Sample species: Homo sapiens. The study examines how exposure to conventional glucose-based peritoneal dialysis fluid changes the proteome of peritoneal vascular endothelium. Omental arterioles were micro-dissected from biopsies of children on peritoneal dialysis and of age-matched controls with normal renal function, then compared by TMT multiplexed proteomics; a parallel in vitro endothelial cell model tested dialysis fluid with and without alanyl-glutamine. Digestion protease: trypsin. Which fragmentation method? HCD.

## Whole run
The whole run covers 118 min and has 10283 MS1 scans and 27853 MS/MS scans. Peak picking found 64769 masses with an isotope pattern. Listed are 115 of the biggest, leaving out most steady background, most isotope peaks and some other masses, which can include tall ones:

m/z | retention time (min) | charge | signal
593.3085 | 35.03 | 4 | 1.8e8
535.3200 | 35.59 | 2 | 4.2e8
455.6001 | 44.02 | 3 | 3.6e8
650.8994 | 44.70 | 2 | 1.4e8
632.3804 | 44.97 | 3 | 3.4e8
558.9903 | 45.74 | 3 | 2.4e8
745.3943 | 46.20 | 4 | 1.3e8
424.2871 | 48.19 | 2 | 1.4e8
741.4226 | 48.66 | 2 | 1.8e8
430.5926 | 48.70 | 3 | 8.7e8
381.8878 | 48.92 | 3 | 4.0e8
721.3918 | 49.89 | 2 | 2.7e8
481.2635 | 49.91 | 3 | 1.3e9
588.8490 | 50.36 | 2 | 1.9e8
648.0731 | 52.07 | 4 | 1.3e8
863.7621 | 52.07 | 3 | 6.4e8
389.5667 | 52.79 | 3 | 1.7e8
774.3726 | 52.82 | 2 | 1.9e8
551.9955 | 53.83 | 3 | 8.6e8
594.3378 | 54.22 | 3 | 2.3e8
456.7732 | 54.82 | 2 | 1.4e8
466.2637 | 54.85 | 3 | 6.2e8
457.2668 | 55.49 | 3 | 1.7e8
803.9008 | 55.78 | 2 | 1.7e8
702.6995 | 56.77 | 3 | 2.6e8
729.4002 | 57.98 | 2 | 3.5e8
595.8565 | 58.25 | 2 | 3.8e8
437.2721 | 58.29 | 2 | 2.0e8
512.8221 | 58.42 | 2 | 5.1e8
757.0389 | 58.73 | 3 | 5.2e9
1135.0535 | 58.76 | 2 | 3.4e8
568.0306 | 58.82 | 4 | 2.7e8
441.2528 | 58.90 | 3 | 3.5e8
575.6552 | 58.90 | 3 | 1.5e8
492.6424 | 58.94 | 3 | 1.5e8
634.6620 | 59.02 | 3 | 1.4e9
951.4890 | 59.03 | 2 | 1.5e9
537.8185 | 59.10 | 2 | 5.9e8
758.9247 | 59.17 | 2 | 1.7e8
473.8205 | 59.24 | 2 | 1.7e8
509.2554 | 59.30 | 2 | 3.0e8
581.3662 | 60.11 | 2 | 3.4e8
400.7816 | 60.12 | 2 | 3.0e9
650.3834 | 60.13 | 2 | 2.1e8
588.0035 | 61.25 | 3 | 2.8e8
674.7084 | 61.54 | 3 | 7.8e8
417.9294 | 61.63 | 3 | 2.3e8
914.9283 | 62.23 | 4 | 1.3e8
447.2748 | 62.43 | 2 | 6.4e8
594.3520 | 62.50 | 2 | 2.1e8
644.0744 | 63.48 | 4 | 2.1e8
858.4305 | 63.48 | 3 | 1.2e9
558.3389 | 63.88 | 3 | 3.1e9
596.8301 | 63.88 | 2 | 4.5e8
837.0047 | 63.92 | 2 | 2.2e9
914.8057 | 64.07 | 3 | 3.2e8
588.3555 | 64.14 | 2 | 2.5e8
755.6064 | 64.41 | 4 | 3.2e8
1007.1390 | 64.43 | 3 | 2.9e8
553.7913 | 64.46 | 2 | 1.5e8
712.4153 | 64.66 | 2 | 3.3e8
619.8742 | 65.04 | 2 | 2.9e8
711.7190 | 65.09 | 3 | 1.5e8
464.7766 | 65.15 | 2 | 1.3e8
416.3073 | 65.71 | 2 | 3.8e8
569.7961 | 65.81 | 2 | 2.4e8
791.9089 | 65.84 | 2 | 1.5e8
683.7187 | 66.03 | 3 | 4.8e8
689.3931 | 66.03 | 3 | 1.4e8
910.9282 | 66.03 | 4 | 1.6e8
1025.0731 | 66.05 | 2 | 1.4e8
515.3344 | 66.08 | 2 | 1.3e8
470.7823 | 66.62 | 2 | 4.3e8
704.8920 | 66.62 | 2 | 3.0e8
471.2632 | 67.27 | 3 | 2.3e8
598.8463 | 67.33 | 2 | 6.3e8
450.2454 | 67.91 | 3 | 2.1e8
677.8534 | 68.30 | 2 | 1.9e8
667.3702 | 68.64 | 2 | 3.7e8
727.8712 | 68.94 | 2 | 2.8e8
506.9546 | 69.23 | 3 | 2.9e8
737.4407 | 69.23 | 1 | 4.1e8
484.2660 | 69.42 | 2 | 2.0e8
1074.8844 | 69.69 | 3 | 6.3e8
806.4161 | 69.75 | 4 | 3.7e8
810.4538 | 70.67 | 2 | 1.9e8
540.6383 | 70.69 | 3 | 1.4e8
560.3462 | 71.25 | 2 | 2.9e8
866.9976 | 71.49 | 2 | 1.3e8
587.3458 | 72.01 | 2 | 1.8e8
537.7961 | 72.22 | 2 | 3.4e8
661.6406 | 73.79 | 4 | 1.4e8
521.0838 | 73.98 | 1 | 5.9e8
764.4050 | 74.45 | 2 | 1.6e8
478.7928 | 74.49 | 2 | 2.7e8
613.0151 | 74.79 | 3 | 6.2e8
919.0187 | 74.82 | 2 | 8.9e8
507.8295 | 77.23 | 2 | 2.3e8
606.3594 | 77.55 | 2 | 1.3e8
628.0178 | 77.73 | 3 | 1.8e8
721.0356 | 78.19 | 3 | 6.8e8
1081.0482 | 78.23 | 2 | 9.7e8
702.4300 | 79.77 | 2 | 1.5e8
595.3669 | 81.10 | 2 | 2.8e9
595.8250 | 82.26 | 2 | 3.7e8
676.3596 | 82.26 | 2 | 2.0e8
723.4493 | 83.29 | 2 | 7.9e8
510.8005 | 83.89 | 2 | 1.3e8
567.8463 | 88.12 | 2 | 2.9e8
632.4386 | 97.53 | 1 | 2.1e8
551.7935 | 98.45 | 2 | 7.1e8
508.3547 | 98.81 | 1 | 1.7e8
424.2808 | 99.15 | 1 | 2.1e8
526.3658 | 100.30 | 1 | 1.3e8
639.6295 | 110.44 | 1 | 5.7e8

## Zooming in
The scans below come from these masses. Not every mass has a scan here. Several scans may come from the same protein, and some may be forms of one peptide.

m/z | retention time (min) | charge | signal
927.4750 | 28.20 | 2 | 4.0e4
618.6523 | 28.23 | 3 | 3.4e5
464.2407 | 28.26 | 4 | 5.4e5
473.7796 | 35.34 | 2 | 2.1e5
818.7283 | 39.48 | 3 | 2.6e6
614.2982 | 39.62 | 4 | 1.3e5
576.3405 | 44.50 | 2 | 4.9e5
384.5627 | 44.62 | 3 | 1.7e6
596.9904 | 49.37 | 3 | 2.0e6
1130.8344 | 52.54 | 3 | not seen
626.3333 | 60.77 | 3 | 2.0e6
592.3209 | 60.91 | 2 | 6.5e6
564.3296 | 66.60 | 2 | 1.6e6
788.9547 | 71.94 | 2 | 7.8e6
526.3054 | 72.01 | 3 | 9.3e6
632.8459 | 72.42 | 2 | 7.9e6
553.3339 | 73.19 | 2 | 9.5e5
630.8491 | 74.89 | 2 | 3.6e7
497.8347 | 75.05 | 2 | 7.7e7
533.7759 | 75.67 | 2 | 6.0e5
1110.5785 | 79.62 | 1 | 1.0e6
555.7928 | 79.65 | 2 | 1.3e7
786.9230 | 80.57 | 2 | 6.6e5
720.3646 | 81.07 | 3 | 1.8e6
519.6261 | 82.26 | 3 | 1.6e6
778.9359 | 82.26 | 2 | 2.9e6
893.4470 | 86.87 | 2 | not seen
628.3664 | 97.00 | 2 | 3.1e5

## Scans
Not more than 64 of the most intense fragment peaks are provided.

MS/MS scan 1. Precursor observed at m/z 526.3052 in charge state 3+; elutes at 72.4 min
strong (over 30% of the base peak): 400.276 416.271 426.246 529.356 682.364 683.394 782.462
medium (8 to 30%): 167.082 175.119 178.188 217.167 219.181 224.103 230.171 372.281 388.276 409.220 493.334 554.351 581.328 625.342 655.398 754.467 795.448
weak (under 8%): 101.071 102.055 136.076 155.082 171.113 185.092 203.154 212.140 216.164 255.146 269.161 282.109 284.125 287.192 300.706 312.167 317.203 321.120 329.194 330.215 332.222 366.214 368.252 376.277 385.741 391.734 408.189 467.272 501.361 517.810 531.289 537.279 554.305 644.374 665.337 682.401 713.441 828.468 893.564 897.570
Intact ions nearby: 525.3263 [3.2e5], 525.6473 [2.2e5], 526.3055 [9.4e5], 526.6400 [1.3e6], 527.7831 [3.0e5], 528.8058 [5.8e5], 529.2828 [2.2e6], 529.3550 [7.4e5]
Suggested sequence: [TMT6plex]-GLPGEVLGAQPGPR, probability 99%
Peaks accounted for: y1 (175.119), y3 (329.194), y4 (426.246), y5 (554.305), y6 (625.342), y7 (682.364), y8 (795.448), b1 (287.192), b2 (400.276), b4 (554.351), b5 (683.394), b6 (782.462), y2-NH3 (255.146), y3-NH3 (312.167), y4-NH3 (409.220), y5-NH3 (537.279), y7-NH3 (665.337), a2 (372.281), a5 (655.398), a6 (754.467), int. PG (155.082), int. LG (171.113), int. PGE (284.125), Q immonium (101.071), E immonium (102.055), whole tag (230.171)

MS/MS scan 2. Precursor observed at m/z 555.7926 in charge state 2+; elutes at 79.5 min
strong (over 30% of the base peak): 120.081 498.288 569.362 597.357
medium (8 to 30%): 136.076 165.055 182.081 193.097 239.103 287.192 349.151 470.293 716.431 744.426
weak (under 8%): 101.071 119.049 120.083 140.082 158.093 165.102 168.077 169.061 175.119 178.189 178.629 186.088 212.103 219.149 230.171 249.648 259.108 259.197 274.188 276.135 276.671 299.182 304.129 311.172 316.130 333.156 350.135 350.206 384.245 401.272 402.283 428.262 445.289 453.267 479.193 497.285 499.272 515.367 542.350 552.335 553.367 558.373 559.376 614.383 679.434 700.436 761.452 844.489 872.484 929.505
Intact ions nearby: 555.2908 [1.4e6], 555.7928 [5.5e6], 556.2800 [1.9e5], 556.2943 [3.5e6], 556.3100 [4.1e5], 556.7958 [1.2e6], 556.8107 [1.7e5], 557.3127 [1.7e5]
Suggested sequence: [TMT6plex]-GPNVFQGY, probability 99%
Peaks accounted for: y1 (182.081), y2 (239.103), b1 (287.192), b2 (384.245), b3 (498.288), b4 (597.357), b5 (744.426), b6 (872.484), b7 (929.505), y3-H2O (349.151), y3-NH3 (350.135), a1 (259.197), a3 (470.293), a4 (569.362), a5 (716.431), a6 (844.489), int. QG-CO (158.093), int. QG (186.088), int. PN (212.103), int. FQ (276.135), int. PNV (311.172), int. FQG (333.156), Q immonium (101.071), F immonium (120.081), Y immonium (136.076), whole tag (230.171)

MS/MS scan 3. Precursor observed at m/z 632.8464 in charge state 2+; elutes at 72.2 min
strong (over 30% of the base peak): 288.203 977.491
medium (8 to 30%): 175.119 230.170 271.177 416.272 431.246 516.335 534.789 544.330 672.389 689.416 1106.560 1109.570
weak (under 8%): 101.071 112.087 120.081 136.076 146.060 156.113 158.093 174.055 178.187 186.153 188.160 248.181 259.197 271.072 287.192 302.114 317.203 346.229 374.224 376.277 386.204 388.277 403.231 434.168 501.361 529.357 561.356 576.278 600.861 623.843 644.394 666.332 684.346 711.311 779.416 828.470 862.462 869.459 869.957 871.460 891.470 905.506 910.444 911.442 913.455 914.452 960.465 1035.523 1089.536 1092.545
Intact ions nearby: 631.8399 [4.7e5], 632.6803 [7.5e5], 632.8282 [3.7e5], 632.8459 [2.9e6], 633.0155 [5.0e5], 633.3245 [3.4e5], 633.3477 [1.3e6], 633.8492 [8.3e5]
Suggested sequence: [TMT6plex]-GSGIQW[Trp->Kynurenin]DLR, probability 90%
Peaks accounted for: y1 (175.119), y2 (288.203), y3 (403.231), y7 (891.470), b1 (287.192), b2 (374.224), b3 (431.246), b4 (544.330), b5 (672.389), b6 (862.462), b7 (977.491), y1-NH3 (158.093), y2-NH3 (271.177), y3-NH3 (386.204), y4-NH3 (576.278), b7-NH3 (960.465), a1 (259.197), a2 (346.229), a4 (516.335), a5 (644.394), parent-H2O++ (623.843), int. QW[Trp->Kynurenin]D (434.168), Q immonium (101.071), R-NH3 immonium (112.087), whole tag (230.170)

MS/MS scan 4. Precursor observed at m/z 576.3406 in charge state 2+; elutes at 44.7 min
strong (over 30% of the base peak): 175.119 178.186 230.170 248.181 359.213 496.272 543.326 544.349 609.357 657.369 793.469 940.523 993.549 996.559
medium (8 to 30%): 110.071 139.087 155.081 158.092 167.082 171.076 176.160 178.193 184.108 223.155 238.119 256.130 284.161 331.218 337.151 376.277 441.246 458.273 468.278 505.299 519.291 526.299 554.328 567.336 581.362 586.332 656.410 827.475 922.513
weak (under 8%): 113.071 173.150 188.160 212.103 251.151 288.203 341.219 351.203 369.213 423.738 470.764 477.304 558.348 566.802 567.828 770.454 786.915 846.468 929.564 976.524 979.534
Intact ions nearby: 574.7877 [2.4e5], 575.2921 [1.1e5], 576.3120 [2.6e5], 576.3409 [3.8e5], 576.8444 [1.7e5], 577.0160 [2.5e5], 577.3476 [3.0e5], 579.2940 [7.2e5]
Suggested sequence: [TMT6plex]-EHIPGTLR, probability 98%
Peaks accounted for: y1 (175.119), y2 (288.203), y5 (543.326), y6 (656.410), y7 (793.469), b1 (359.213), b2 (496.272), b3 (609.357), y1-NH3 (158.092), y5-NH3 (526.299), b6-H2O (846.468), b6-H2O++ (423.738), a1 (331.218), a2 (468.278), a3 (581.362), parent-H2O++ (567.336), parent-NH3++ (567.828), int. PGT-H2O (238.119), int. PGT (256.130), int. IPGT (369.213), H immonium (110.071), whole tag (230.170)

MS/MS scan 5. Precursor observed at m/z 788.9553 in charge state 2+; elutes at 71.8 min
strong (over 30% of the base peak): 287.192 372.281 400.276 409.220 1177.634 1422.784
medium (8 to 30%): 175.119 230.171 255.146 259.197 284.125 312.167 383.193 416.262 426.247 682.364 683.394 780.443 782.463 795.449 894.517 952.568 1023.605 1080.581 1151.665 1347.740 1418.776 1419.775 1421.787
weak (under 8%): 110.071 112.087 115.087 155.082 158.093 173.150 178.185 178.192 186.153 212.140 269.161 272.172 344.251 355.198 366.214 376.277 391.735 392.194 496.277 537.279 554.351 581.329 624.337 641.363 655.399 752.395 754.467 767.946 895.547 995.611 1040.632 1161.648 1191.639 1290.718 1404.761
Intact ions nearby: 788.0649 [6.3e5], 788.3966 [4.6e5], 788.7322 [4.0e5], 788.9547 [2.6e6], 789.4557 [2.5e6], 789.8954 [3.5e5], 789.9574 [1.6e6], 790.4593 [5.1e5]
The same neutral mass as scan 1, at another charge. The peaks in common include that scan's b2, b4, b5, b6, y1, y4, y7 and y8.
Suggested sequence: [TMT6plex]-GLPGEVLGAQPGPR, probability 99%
Peaks accounted for: y1 (175.119), y2 (272.172), y4 (426.247), y7 (682.364), y8 (795.449), y9 (894.517), y11 (1080.581), y12 (1177.634), y13 (1290.718), b1 (287.192), b2 (400.276), b4 (554.351), b5 (683.394), b6 (782.463), b7 (895.547), b8 (952.568), b9 (1023.605), b10 (1151.665), y1-NH3 (158.093), y2-NH3 (255.146), y3-NH3 (312.167), y4-NH3 (409.220), y5-NH3 (537.279), a1 (259.197), a2 (372.281), a5 (655.399), a6 (754.467), a9 (995.611), parent-NH3++ (780.443), int. PG (155.082), int. PGE (284.125), int. PGEV (383.193), int. PGEVL (496.277), R-NH3 immonium (112.087), whole tag (230.171)

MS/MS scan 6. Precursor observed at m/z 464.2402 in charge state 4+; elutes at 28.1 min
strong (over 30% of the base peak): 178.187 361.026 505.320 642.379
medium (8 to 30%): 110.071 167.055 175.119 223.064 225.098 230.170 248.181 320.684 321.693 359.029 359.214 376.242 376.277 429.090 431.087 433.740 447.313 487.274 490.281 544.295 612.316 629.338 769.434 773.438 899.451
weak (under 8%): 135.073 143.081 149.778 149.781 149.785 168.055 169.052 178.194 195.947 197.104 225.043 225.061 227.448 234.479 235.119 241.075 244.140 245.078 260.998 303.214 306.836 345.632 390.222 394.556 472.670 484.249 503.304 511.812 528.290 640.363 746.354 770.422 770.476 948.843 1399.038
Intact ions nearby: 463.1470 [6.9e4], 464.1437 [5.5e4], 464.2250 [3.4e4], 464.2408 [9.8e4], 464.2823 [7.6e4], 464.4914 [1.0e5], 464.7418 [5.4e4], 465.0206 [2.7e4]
Suggested sequence: [TMT6plex]-EQGSDEISHHEK[TMT6plex], probability 99%
Peaks accounted for: y1 (376.277), y2 (505.320), y3 (642.379), y3++ (321.693), y4++ (390.222), y5++ (433.740), y6++ (490.281), y8++ (612.316), b1 (359.214), b2 (487.274), b3 (544.295), b5 (746.354), H immonium (110.071), whole tag (230.170)

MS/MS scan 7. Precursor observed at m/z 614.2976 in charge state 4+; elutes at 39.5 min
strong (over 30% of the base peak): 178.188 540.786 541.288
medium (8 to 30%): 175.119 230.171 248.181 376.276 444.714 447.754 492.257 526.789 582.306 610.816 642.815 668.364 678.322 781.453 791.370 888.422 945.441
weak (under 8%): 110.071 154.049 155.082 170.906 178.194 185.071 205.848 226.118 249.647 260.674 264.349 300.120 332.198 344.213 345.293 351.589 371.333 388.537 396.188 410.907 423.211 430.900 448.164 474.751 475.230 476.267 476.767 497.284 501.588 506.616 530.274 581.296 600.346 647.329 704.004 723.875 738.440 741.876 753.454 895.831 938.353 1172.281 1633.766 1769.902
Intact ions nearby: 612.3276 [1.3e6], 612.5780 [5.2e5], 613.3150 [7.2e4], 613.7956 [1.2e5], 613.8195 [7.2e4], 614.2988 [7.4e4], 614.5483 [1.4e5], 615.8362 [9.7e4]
Suggested sequence: [TMT6plex]-RGPP[Oxidation]GAP[Oxidation]GEM[Oxidation]GPQGPP[Oxidation]GEP[Oxidation]GFR, probability 70%
Peaks accounted for: y1 (175.119), y4 (492.257), y6 (678.322), y7 (791.370), y7++ (396.188), y8 (888.422), y8++ (444.714), y9 (945.441), b6 (781.453), b7++ (447.754), b8++ (476.267), b9++ (540.786), b11++ (642.815), y4-NH3 (475.230), a6 (753.454), int. P[Oxidation]GE (300.120), whole tag (230.171), b8++ iso1 (476.767), b9++ iso1 (541.288)

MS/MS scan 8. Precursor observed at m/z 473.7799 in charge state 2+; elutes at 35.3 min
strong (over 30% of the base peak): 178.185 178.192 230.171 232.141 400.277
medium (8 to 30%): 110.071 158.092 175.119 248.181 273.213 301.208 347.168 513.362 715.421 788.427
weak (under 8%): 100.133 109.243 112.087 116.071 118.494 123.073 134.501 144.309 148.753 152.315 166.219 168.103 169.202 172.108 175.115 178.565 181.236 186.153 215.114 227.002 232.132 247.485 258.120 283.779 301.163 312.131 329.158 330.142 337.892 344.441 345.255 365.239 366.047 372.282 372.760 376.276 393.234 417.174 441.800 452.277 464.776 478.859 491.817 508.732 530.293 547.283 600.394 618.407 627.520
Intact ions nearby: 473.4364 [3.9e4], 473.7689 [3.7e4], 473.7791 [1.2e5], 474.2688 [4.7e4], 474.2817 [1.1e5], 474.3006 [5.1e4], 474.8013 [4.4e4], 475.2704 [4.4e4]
Suggested sequence: [TMT6plex]-GIVTDGR, probability 75%
Peaks accounted for: y1 (175.119), y2 (232.141), y3 (347.168), y5 (547.283), b2 (400.277), b4 (600.394), b5 (715.421), y1-NH3 (158.092), y2-NH3 (215.114), y3-H2O (329.158), y3-NH3 (330.142), a2 (372.282), parent-H2O++ (464.776), R-NH3 immonium (112.087), whole tag (230.171)

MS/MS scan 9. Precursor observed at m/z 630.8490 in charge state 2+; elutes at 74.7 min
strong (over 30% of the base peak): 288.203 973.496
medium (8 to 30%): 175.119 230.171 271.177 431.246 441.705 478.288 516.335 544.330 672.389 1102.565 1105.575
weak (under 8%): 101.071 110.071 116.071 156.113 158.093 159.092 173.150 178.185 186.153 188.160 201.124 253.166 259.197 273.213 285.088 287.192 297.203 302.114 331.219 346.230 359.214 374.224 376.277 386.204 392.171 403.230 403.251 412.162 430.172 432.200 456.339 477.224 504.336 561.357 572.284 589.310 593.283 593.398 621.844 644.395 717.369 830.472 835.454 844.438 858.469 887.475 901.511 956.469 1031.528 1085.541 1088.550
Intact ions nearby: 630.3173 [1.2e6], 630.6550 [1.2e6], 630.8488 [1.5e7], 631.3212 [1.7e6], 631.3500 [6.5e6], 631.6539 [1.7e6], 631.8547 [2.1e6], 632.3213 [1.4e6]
Compared with scan 3, this peptide measures about 3.99 Da lighter. Recurring here: scan 3's b1, b2, b3, b4, b5, y1, y2 and y3. Shifted by that mass: that scan's b6 to 858.469, b7 to 973.496, y7 to 887.475.
Suggested sequence: [TMT6plex]-GSGIQWDLR, probability 99%
Peaks accounted for: y1 (175.119), y2 (288.203), y3 (403.230), y4 (589.310), y5 (717.369), y7 (887.475), b1 (287.192), b2 (374.224), b3 (431.246), b4 (544.330), b5 (672.389), b6 (858.469), b7 (973.496), y1-NH3 (158.093), y2-NH3 (271.177), y3-NH3 (386.204), y4-NH3 (572.284), b7-NH3 (956.469), a1 (259.197), a2 (346.230), a3 (403.251), a4 (516.335), a5 (644.395), a6 (830.472), parent-H2O++ (621.844), int. WD (302.114), int. QWD (430.172), Q immonium (101.071), W immonium (159.092), whole tag (230.171)

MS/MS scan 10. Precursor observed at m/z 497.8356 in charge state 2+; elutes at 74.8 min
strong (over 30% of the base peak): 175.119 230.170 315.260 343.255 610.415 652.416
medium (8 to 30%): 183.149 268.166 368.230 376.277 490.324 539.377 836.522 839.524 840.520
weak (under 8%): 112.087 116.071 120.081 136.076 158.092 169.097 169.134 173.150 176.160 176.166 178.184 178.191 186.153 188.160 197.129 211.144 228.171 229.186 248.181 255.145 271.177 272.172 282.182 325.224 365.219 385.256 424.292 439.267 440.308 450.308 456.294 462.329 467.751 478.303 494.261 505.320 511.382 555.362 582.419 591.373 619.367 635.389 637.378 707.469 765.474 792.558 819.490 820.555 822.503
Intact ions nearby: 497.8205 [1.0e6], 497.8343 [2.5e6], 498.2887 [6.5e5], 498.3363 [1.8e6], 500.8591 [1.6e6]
Suggested sequence: [TMT6plex]-LPVAPLR, probability 98%
Peaks accounted for: y1 (175.119), y3 (385.256), y4 (456.294), y5 (555.362), y6 (652.416), b1 (343.255), b2 (440.308), b3 (539.377), b4 (610.415), b5 (707.469), b6 (820.555), y1-NH3 (158.092), y2-NH3 (271.177), y3-NH3 (368.230), y4-NH3 (439.267), y6-NH3 (635.389), a1 (315.260), a3 (511.382), a4 (582.419), a6 (792.558), int. AP (169.097), int. PV-CO (169.134), int. PL-CO (183.149), int. PV (197.129), int. PL (211.144), int. PVA (268.166), int. APL (282.182), int. PVAP (365.219), int. PVAPL (478.303), R-NH3 immonium (112.087), whole tag (230.170)

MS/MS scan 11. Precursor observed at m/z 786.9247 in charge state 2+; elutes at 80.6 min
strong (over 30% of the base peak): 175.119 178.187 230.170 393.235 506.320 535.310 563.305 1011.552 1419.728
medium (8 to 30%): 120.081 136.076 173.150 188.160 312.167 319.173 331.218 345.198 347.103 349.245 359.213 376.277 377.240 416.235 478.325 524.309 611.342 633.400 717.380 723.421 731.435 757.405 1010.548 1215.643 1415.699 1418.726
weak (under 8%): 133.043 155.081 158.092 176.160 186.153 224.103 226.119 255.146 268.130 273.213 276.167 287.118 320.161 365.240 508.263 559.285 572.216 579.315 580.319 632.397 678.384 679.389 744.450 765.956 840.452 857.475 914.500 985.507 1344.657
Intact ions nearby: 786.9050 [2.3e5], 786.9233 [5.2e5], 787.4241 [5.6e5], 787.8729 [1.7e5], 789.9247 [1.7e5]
Suggested sequence: [TMT6plex]-EGFPGPP[Oxidation]GFIGPR, probability 35%
Peaks accounted for: y1 (175.119), y10 (1010.548), y11++ (579.315), b1 (359.213), b2 (416.235), b3 (563.305), b5 (717.380), y1-NH3 (158.092), y2-NH3 (255.146), y3-NH3 (312.167), a1 (331.218), a3 (535.310), int. GPP[Oxidation] (268.130), F immonium (120.081), whole tag (230.170)

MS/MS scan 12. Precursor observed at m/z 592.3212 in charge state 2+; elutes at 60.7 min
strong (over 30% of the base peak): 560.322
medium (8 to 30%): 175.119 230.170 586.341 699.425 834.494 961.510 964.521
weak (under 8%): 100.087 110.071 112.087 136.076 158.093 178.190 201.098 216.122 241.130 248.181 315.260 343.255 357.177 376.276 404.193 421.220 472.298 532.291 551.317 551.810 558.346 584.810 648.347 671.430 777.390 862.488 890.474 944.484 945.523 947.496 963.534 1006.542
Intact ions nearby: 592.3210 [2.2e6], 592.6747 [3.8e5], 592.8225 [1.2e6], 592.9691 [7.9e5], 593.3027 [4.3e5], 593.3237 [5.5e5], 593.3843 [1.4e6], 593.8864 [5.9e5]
Suggested sequence: [TMT6plex]-IENIYM[Oxidation]R, probability 99%
Peaks accounted for: y1 (175.119), b1 (343.255), b2 (472.298), b3 (586.341), b4 (699.425), b5 (862.488), y1-NH3 (158.093), y3-CH4SO (421.220), y5-CH4SO (648.347), y6-CH4SO (777.390), b6-CH4SO (945.523), a1 (315.260), a3 (558.346), a4 (671.430), a5 (834.494), parent-CH4SO++ (560.322), int. ENI (357.177), R-NH3 immonium (112.087), Y immonium (136.076), whole tag (230.170)

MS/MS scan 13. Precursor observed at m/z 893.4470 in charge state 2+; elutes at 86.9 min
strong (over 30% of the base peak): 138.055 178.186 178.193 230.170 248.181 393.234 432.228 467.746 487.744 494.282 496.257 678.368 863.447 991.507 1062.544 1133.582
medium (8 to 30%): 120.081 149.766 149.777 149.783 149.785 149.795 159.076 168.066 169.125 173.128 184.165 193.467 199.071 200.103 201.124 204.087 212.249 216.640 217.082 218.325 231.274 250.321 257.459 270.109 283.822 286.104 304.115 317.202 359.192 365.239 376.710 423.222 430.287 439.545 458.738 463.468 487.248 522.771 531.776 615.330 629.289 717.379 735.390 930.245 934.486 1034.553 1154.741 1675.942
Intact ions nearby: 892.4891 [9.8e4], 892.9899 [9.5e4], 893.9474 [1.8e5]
Suggested sequence: [TMT6plex]-YTPSGQAGAAASESLF, probability 99%
Peaks accounted for: b1 (393.234), b2 (494.282), b4 (678.368), b5 (735.390), b6 (863.447), b7 (934.486), b8 (991.507), b9 (1062.544), b10 (1133.582), b5-H2O (717.379), a1 (365.239), a9 (1034.553), int. AGA (200.103), int. SES-H2O (286.104), int. SES (304.115), F immonium (120.081), whole tag (230.170)

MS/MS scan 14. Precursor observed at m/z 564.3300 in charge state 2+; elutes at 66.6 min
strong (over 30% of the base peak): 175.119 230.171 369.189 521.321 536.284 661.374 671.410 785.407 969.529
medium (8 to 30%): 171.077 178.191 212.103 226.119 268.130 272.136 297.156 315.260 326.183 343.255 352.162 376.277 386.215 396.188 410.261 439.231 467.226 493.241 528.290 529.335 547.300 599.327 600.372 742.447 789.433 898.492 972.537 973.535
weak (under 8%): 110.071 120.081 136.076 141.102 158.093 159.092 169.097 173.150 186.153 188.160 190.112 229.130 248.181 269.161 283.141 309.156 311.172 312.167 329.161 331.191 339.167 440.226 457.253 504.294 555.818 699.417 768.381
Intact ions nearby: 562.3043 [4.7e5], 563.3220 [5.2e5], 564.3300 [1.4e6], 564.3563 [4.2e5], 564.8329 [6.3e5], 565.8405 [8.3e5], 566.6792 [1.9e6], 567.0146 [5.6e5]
Suggested sequence: [TMT6plex]-IWAAAPNR, probability 99%
Peaks accounted for: y1 (175.119), y3 (386.215), y4 (457.253), y4++ (229.130), y5 (528.290), y6 (599.327), y7 (785.407), b1 (343.255), b2 (529.335), b3 (600.372), b4 (671.410), b5 (742.447), y1-NH3 (158.093), y2-NH3 (272.136), y3-NH3 (369.189), y4-NH3 (440.226), y7-NH3 (768.381), a1 (315.260), parent-NH3++ (555.818), int. APN (283.141), int. AAAP (311.172), int. WAA (329.161), W immonium (159.092), whole tag (230.171)

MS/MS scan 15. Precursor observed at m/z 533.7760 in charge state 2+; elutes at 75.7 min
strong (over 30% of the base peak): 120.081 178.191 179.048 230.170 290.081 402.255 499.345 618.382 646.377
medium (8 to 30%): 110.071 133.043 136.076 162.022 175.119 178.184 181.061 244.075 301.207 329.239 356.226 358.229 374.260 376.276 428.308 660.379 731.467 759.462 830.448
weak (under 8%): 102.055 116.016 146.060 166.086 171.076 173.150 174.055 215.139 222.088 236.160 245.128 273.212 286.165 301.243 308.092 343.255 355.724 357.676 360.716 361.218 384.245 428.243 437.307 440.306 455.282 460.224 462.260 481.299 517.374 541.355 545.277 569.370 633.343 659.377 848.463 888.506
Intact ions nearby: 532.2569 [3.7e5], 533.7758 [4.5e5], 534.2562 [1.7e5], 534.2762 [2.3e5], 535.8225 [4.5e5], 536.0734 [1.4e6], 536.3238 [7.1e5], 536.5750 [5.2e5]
Suggested sequence: [TMT6plex]-ATPFIEC[Carbamidomethyl], probability 95%
Peaks accounted for: y1 (179.048), y2 (308.092), b1 (301.207), b2 (402.255), b4 (646.377), b5 (759.462), b6 (888.506), y2-H2O (290.081), b2-H2O (384.245), b3-H2O (481.299), a1 (273.212), a2 (374.260), a4 (618.382), a5 (731.467), int. PF (245.128), E immonium (102.055), F immonium (120.081), C(cam) immonium (133.043), whole tag (230.170)

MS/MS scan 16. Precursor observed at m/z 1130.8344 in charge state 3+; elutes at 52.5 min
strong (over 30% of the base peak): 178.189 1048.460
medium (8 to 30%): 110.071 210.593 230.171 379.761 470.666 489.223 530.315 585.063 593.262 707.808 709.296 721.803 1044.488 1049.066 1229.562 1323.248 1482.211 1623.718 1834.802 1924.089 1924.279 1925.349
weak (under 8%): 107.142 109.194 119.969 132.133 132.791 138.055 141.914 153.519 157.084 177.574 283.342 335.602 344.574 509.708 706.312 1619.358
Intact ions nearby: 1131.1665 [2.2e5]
Suggested sequence: [TMT6plex]-GSGVGEC[Carbamidomethyl]GDHPC[Carbamidomethyl]LPNPC[Carbamidomethyl]HGGAPC[Carbamidomethyl]QNLEAGR selected as M+1, probability 90%
Peaks accounted for: y9 (1044.488), y12 (1229.562), y15 (1623.718), y17 (1834.802), b4 (530.315), b9 (1048.460), b10++ (593.262), b12++ (721.803), H immonium (110.071), whole tag (230.171)

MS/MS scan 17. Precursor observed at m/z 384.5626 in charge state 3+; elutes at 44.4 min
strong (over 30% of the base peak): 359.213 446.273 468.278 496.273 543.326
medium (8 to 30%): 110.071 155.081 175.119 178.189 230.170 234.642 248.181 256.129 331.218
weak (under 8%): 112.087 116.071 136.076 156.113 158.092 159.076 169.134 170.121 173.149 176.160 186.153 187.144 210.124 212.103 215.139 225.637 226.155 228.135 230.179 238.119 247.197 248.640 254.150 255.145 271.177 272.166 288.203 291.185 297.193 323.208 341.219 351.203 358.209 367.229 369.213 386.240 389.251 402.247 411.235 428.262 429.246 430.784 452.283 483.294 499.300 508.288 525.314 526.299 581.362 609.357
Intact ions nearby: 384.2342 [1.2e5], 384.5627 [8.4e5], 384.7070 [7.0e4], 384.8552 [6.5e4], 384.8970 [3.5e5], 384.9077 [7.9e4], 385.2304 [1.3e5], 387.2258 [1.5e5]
The same neutral mass as scan 4, at another charge and at about the same time. Shared peaks include that scan's b1, b2, b3, y1, y2 and y5.
Suggested sequence: [TMT6plex]-EHIPGTLR, probability 99%
Peaks accounted for: y1 (175.119), y2 (288.203), y3 (389.251), y4 (446.273), y5 (543.326), y5++ (272.166), b1 (359.213), b2 (496.273), b2++ (248.640), b3 (609.357), y1-NH3 (158.092), y2-NH3 (271.177), y4-H2O (428.262), y4-NH3 (429.246), y5-H2O (525.314), y5-NH3 (526.299), a1 (331.218), a2 (468.278), a3 (581.362), int. PG (155.081), int. GT (159.076), int. TL-CO (187.144), int. TL (215.139), int. PGT-H2O (238.119), int. PGT (256.129), int. IPGT (369.213), H immonium (110.071), R-NH3 immonium (112.087), whole tag (230.170)

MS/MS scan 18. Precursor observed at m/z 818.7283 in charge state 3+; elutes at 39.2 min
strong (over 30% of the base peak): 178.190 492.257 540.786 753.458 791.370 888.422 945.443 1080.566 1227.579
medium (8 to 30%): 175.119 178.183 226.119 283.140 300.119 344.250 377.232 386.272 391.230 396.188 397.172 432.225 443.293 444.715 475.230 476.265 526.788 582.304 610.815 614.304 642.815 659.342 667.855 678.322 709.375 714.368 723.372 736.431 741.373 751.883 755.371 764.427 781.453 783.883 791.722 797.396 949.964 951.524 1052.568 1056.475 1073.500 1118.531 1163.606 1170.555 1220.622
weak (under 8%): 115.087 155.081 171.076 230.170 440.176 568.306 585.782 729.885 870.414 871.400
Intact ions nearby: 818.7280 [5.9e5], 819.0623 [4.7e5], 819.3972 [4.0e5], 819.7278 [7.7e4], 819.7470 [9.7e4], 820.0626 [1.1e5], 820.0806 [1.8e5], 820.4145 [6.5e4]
Suggested sequence: [TMT6plex]-RGPP[Oxidation]GAP[Oxidation]GEM[Oxidation]GPQGPP[Oxidation]GEP[Oxidation]GFR, probability 65%
Peaks accounted for: y1 (175.119), y4 (492.257), y6 (678.322), y7 (791.370), y7++ (396.188), y8 (888.422), y8++ (444.715), y9 (945.443), y10 (1073.500), y11 (1170.555), y11++ (585.782), b1 (386.272), b2 (443.293), b6 (781.453), b6++ (391.230), b8 (951.524), b8++ (476.265), b9 (1080.566), b9++ (540.786), b10++ (614.304), b11++ (642.815), b13++ (755.371), b14++ (783.883), y4-NH3 (475.230), y8-H2O (870.414), y8-NH3 (871.400), y10-NH3 (1056.475), b6-NH3 (764.427), b10-CH4SO (1163.606), b11-CH4SO (1220.622), a6 (753.458), a9 (1052.568), parent-CH4SO+++ (797.396), int. GP (155.081), int. P[Oxidation]G (171.076), int. PQ (226.119), int. GPQ (283.140), int. P[Oxidation]GE (300.119), int. PP[Oxidation]GE (397.172), whole tag (230.170)

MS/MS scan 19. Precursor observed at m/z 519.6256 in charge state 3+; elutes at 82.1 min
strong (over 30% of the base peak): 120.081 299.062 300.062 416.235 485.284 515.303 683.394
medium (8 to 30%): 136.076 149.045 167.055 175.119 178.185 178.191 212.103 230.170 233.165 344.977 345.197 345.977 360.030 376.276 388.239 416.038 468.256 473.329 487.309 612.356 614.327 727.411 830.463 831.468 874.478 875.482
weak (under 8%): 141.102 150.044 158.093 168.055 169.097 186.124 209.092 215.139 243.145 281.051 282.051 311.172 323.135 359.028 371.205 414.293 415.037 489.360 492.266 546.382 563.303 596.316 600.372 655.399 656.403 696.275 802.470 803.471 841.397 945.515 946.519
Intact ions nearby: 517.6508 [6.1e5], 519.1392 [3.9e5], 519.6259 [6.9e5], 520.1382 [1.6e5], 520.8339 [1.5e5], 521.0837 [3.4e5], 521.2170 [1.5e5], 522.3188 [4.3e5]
Suggested sequence: [TMT6plex]-DAVPAFIEPNVR, probability 99%
Peaks accounted for: y1 (175.119), y4 (485.284), y4++ (243.145), y5 (614.327), y6 (727.411), y7 (874.478), y8 (945.515), b1 (345.197), b2 (416.235), b3 (515.303), b4 (612.356), b5 (683.394), b6 (830.463), y1-NH3 (158.093), y3-NH3 (371.205), y4-NH3 (468.256), y5-H2O (596.316), a2 (388.239), a3 (487.309), a5 (655.399), a6 (802.470), int. PA-CO (141.102), int. PA (169.097), int. PN (212.103), int. PNV (311.172), F immonium (120.081), whole tag (230.170)

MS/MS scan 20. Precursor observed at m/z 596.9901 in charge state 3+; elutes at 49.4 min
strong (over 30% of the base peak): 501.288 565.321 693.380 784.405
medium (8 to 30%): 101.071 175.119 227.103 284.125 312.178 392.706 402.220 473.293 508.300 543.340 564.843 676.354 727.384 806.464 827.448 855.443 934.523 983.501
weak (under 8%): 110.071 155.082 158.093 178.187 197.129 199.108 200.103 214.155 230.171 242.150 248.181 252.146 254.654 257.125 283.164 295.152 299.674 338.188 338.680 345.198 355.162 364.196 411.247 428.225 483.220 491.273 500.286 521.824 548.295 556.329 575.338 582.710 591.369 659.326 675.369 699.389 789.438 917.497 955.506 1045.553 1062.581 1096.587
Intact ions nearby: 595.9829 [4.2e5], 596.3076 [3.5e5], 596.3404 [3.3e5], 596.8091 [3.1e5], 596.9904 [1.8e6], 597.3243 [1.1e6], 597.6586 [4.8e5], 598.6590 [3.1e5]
Suggested sequence: [TMT6plex]-DGVPEGAQLQGPVHR, probability 99%
Peaks accounted for: y1 (175.119), y2 (312.178), y3 (411.247), y4 (508.300), y4++ (254.654), y5 (565.321), y5++ (283.164), y6 (693.380), y7 (806.464), y8 (934.523), y10 (1062.581), b1 (345.198), b2 (402.220), b3 (501.288), b5 (727.384), b6 (784.405), b7 (855.443), b8 (983.501), b9 (1096.587), y1-NH3 (158.093), y2-NH3 (295.152), y4-NH3 (491.273), y5-NH3 (548.295), y6-NH3 (676.354), y6-NH3++ (338.680), y7-NH3 (789.438), y8-NH3 (917.497), y10-NH3 (1045.553), a3 (473.293), a5 (699.389), a7 (827.448), a8 (955.506), int. GP (155.082), int. VP (197.129), int. PE-CO (199.108), int. AQ (200.103), int. QL-CO (214.155), int. PE (227.103), int. QL (242.150), int. GAQ (257.125), int. PEG (284.125), int. PEGA (355.162), int. PEGAQ (483.220), Q immonium (101.071), H immonium (110.071), whole tag (230.171)

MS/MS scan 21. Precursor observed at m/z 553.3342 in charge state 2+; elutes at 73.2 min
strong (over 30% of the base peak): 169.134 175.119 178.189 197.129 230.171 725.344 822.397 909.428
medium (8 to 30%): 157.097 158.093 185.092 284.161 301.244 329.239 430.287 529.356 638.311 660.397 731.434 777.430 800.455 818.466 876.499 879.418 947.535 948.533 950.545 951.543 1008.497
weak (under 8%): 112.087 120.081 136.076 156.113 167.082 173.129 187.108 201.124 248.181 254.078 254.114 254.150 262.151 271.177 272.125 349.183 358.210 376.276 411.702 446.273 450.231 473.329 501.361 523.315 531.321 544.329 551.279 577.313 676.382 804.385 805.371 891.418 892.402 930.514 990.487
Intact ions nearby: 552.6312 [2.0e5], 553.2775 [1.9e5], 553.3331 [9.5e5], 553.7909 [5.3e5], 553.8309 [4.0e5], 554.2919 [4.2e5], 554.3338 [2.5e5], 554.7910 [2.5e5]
Suggested sequence: [TMT6plex]-VTVMASLR, probability 99%
Peaks accounted for: y1 (175.119), y4 (446.273), y5 (577.313), y6 (676.382), y7 (777.430), b1 (329.239), b2 (430.287), b3 (529.356), b4 (660.397), b5 (731.434), b6 (818.466), y1-NH3 (158.093), y2-NH3 (271.177), y3-NH3 (358.210), b6-H2O (800.455), a1 (301.244), a3 (501.361), parent-H2O++ (544.329), R-NH3 immonium (112.087), whole tag (230.171)

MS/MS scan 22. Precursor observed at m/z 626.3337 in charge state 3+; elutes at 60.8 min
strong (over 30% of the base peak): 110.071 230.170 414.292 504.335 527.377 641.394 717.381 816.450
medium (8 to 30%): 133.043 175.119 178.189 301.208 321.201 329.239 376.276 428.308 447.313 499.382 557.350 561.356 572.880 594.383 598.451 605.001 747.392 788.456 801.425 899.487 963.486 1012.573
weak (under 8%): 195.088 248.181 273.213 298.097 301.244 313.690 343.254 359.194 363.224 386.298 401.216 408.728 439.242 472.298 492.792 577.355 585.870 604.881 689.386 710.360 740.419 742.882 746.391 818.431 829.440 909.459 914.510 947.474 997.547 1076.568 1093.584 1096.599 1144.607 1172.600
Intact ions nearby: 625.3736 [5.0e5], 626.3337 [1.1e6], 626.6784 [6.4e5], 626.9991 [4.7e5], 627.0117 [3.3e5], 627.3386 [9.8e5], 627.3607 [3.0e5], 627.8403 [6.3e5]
Suggested sequence: [TMT6plex]-VVEC[Carbamidomethyl]VM[Oxidation]LC[Carbamidomethyl]HGAK[TMT6plex], probability 99%
Peaks accounted for: y1 (376.276), y2 (447.313), y3 (504.335), y4 (641.394), y4++ (321.201), y5 (801.425), y5++ (401.216), y6 (914.510), b1 (329.239), b2 (428.308), b3 (557.350), b4 (717.381), b5 (816.450), b6 (963.486), b7 (1076.568), y7-CH4SO (997.547), b6-CH4SO (899.487), b7-CH4SO (1012.573), b8-CH4SO (1172.600), a1 (301.244), a4 (689.386), a5 (788.456), parent-CH4SO+++ (605.001), int. HG (195.088), int. C[Carbamidomethyl]H (298.097), H immonium (110.071), C(cam) immonium (133.043), whole tag (230.170)

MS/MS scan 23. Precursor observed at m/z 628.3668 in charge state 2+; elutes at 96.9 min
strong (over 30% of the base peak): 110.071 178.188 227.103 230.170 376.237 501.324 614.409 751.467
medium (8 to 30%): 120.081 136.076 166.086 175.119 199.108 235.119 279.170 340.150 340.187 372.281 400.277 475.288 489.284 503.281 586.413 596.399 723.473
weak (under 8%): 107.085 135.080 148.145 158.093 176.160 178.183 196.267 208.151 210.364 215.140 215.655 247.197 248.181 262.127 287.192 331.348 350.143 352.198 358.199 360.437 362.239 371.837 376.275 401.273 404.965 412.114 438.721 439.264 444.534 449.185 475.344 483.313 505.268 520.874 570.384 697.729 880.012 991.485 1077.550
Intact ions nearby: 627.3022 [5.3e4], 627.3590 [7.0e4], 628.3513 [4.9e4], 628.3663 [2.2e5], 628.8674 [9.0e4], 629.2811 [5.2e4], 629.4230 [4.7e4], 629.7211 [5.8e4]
Suggested sequence: [TMT6plex]-GITLHPELF, probability 99%
Peaks accounted for: y1 (166.086), y2 (279.170), y4 (505.268), b1 (287.192), b2 (400.277), b3 (501.324), b4 (614.409), b5 (751.467), b5++ (376.237), b7++ (489.284), b3-H2O (483.313), b4-H2O (596.399), a2 (372.281), a4 (586.413), a5 (723.473), int. PE-CO (199.108), int. IT (215.140), int. PE (227.103), int. HP (235.119), int. PEL (340.187), int. TLH (352.198), H immonium (110.071), F immonium (120.081), whole tag (230.170)

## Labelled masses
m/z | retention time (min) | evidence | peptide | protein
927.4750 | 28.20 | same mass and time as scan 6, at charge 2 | [TMT6plex]-EQGSDEISHHEK[TMT6plex] | CALD1
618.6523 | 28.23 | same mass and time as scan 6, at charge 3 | [TMT6plex]-EQGSDEISHHEK[TMT6plex] | CALD1
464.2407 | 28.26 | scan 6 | [TMT6plex]-EQGSDEISHHEK[TMT6plex] | CALD1
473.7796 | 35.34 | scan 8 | [TMT6plex]-GIVTDGR (uncertain) | AGRN, if the peptide is right
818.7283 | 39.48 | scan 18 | [TMT6plex]-RGPP[Oxidation]GAP[Oxidation]GEM[Oxidation]GPQGPP[Oxidation]GEP[Oxidation]GFR (uncertain) | COL4A2, if the peptide is right
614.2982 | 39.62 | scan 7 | [TMT6plex]-RGPP[Oxidation]GAP[Oxidation]GEM[Oxidation]GPQGPP[Oxidation]GEP[Oxidation]GFR (uncertain) | COL4A2, if the peptide is right
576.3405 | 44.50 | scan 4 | [TMT6plex]-EHIPGTLR | PDHX
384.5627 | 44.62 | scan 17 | [TMT6plex]-EHIPGTLR | PDHX
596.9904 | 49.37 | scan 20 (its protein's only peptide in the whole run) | [TMT6plex]-DGVPEGAQLQGPVHR | YBX3 (rests on one peptide)
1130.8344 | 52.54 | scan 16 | [TMT6plex]-GSGVGEC[Carbamidomethyl]GDHPC[Carbamidomethyl]LPNPC[Carbamidomethyl]HGGAPC[Carbamidomethyl]QNLEAGR selected as M+1 | AGRN
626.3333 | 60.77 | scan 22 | [TMT6plex]-VVEC[Carbamidomethyl]VM[Oxidation]LC[Carbamidomethyl]HGAK[TMT6plex] | ACSL1
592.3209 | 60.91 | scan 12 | [TMT6plex]-IENIYM[Oxidation]R | ACSL1
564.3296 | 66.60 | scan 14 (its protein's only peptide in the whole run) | [TMT6plex]-IWAAAPNR | ARAP1 (rests on one peptide)
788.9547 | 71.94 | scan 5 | [TMT6plex]-GLPGEVLGAQPGPR | COL4A2
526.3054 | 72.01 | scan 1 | [TMT6plex]-GLPGEVLGAQPGPR | COL4A2
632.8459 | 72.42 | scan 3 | [TMT6plex]-GSGIQW[Trp->Kynurenin]DLR | NDUFS2
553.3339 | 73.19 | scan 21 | [TMT6plex]-VTVMASLR | PRKDC
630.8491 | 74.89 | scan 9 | [TMT6plex]-GSGIQWDLR | NDUFS2
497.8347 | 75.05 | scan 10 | [TMT6plex]-LPVAPLR | C1S
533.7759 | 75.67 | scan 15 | [TMT6plex]-ATPFIEC[Carbamidomethyl] | COL4A2 (or a close relative)
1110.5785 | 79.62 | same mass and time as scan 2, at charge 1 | [TMT6plex]-GPNVFQGY | ACSL1
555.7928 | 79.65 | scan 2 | [TMT6plex]-GPNVFQGY | ACSL1
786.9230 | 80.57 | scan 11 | [TMT6plex]-EGFPGPP[Oxidation]GFIGPR (only a guess) | COL4A2, if the peptide is right
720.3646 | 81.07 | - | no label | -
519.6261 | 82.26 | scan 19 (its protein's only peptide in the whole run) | [TMT6plex]-DAVPAFIEPNVR | SFXN4 (rests on one peptide)
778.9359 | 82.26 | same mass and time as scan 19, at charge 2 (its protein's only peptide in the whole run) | [TMT6plex]-DAVPAFIEPNVR | SFXN4 (rests on one peptide)
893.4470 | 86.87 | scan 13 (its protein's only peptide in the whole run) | [TMT6plex]-YTPSGQAGAAASESLF | ALDOA (rests on one peptide)
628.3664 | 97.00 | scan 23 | [TMT6plex]-GITLHPELF | ACSL1

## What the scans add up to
- Scans 1, 5 and 15: 2 peptides of Collagen alpha-2(IV) chain (COL4A2, P08572). These scans cover residues 771-784 and 1652-1658 of its 1712 residues. 1 of the peptides could also come from a close relative. Scans 7, 11 and 18 may belong here too.
- Scans 2, 12, 22 and 23: 4 peptides of Long-chain-fatty-acid--CoA ligase 1 (ACSL1, P33121). These scans cover residues 329-340, 512-519, 573-579 and 655-663 of its 698 residues.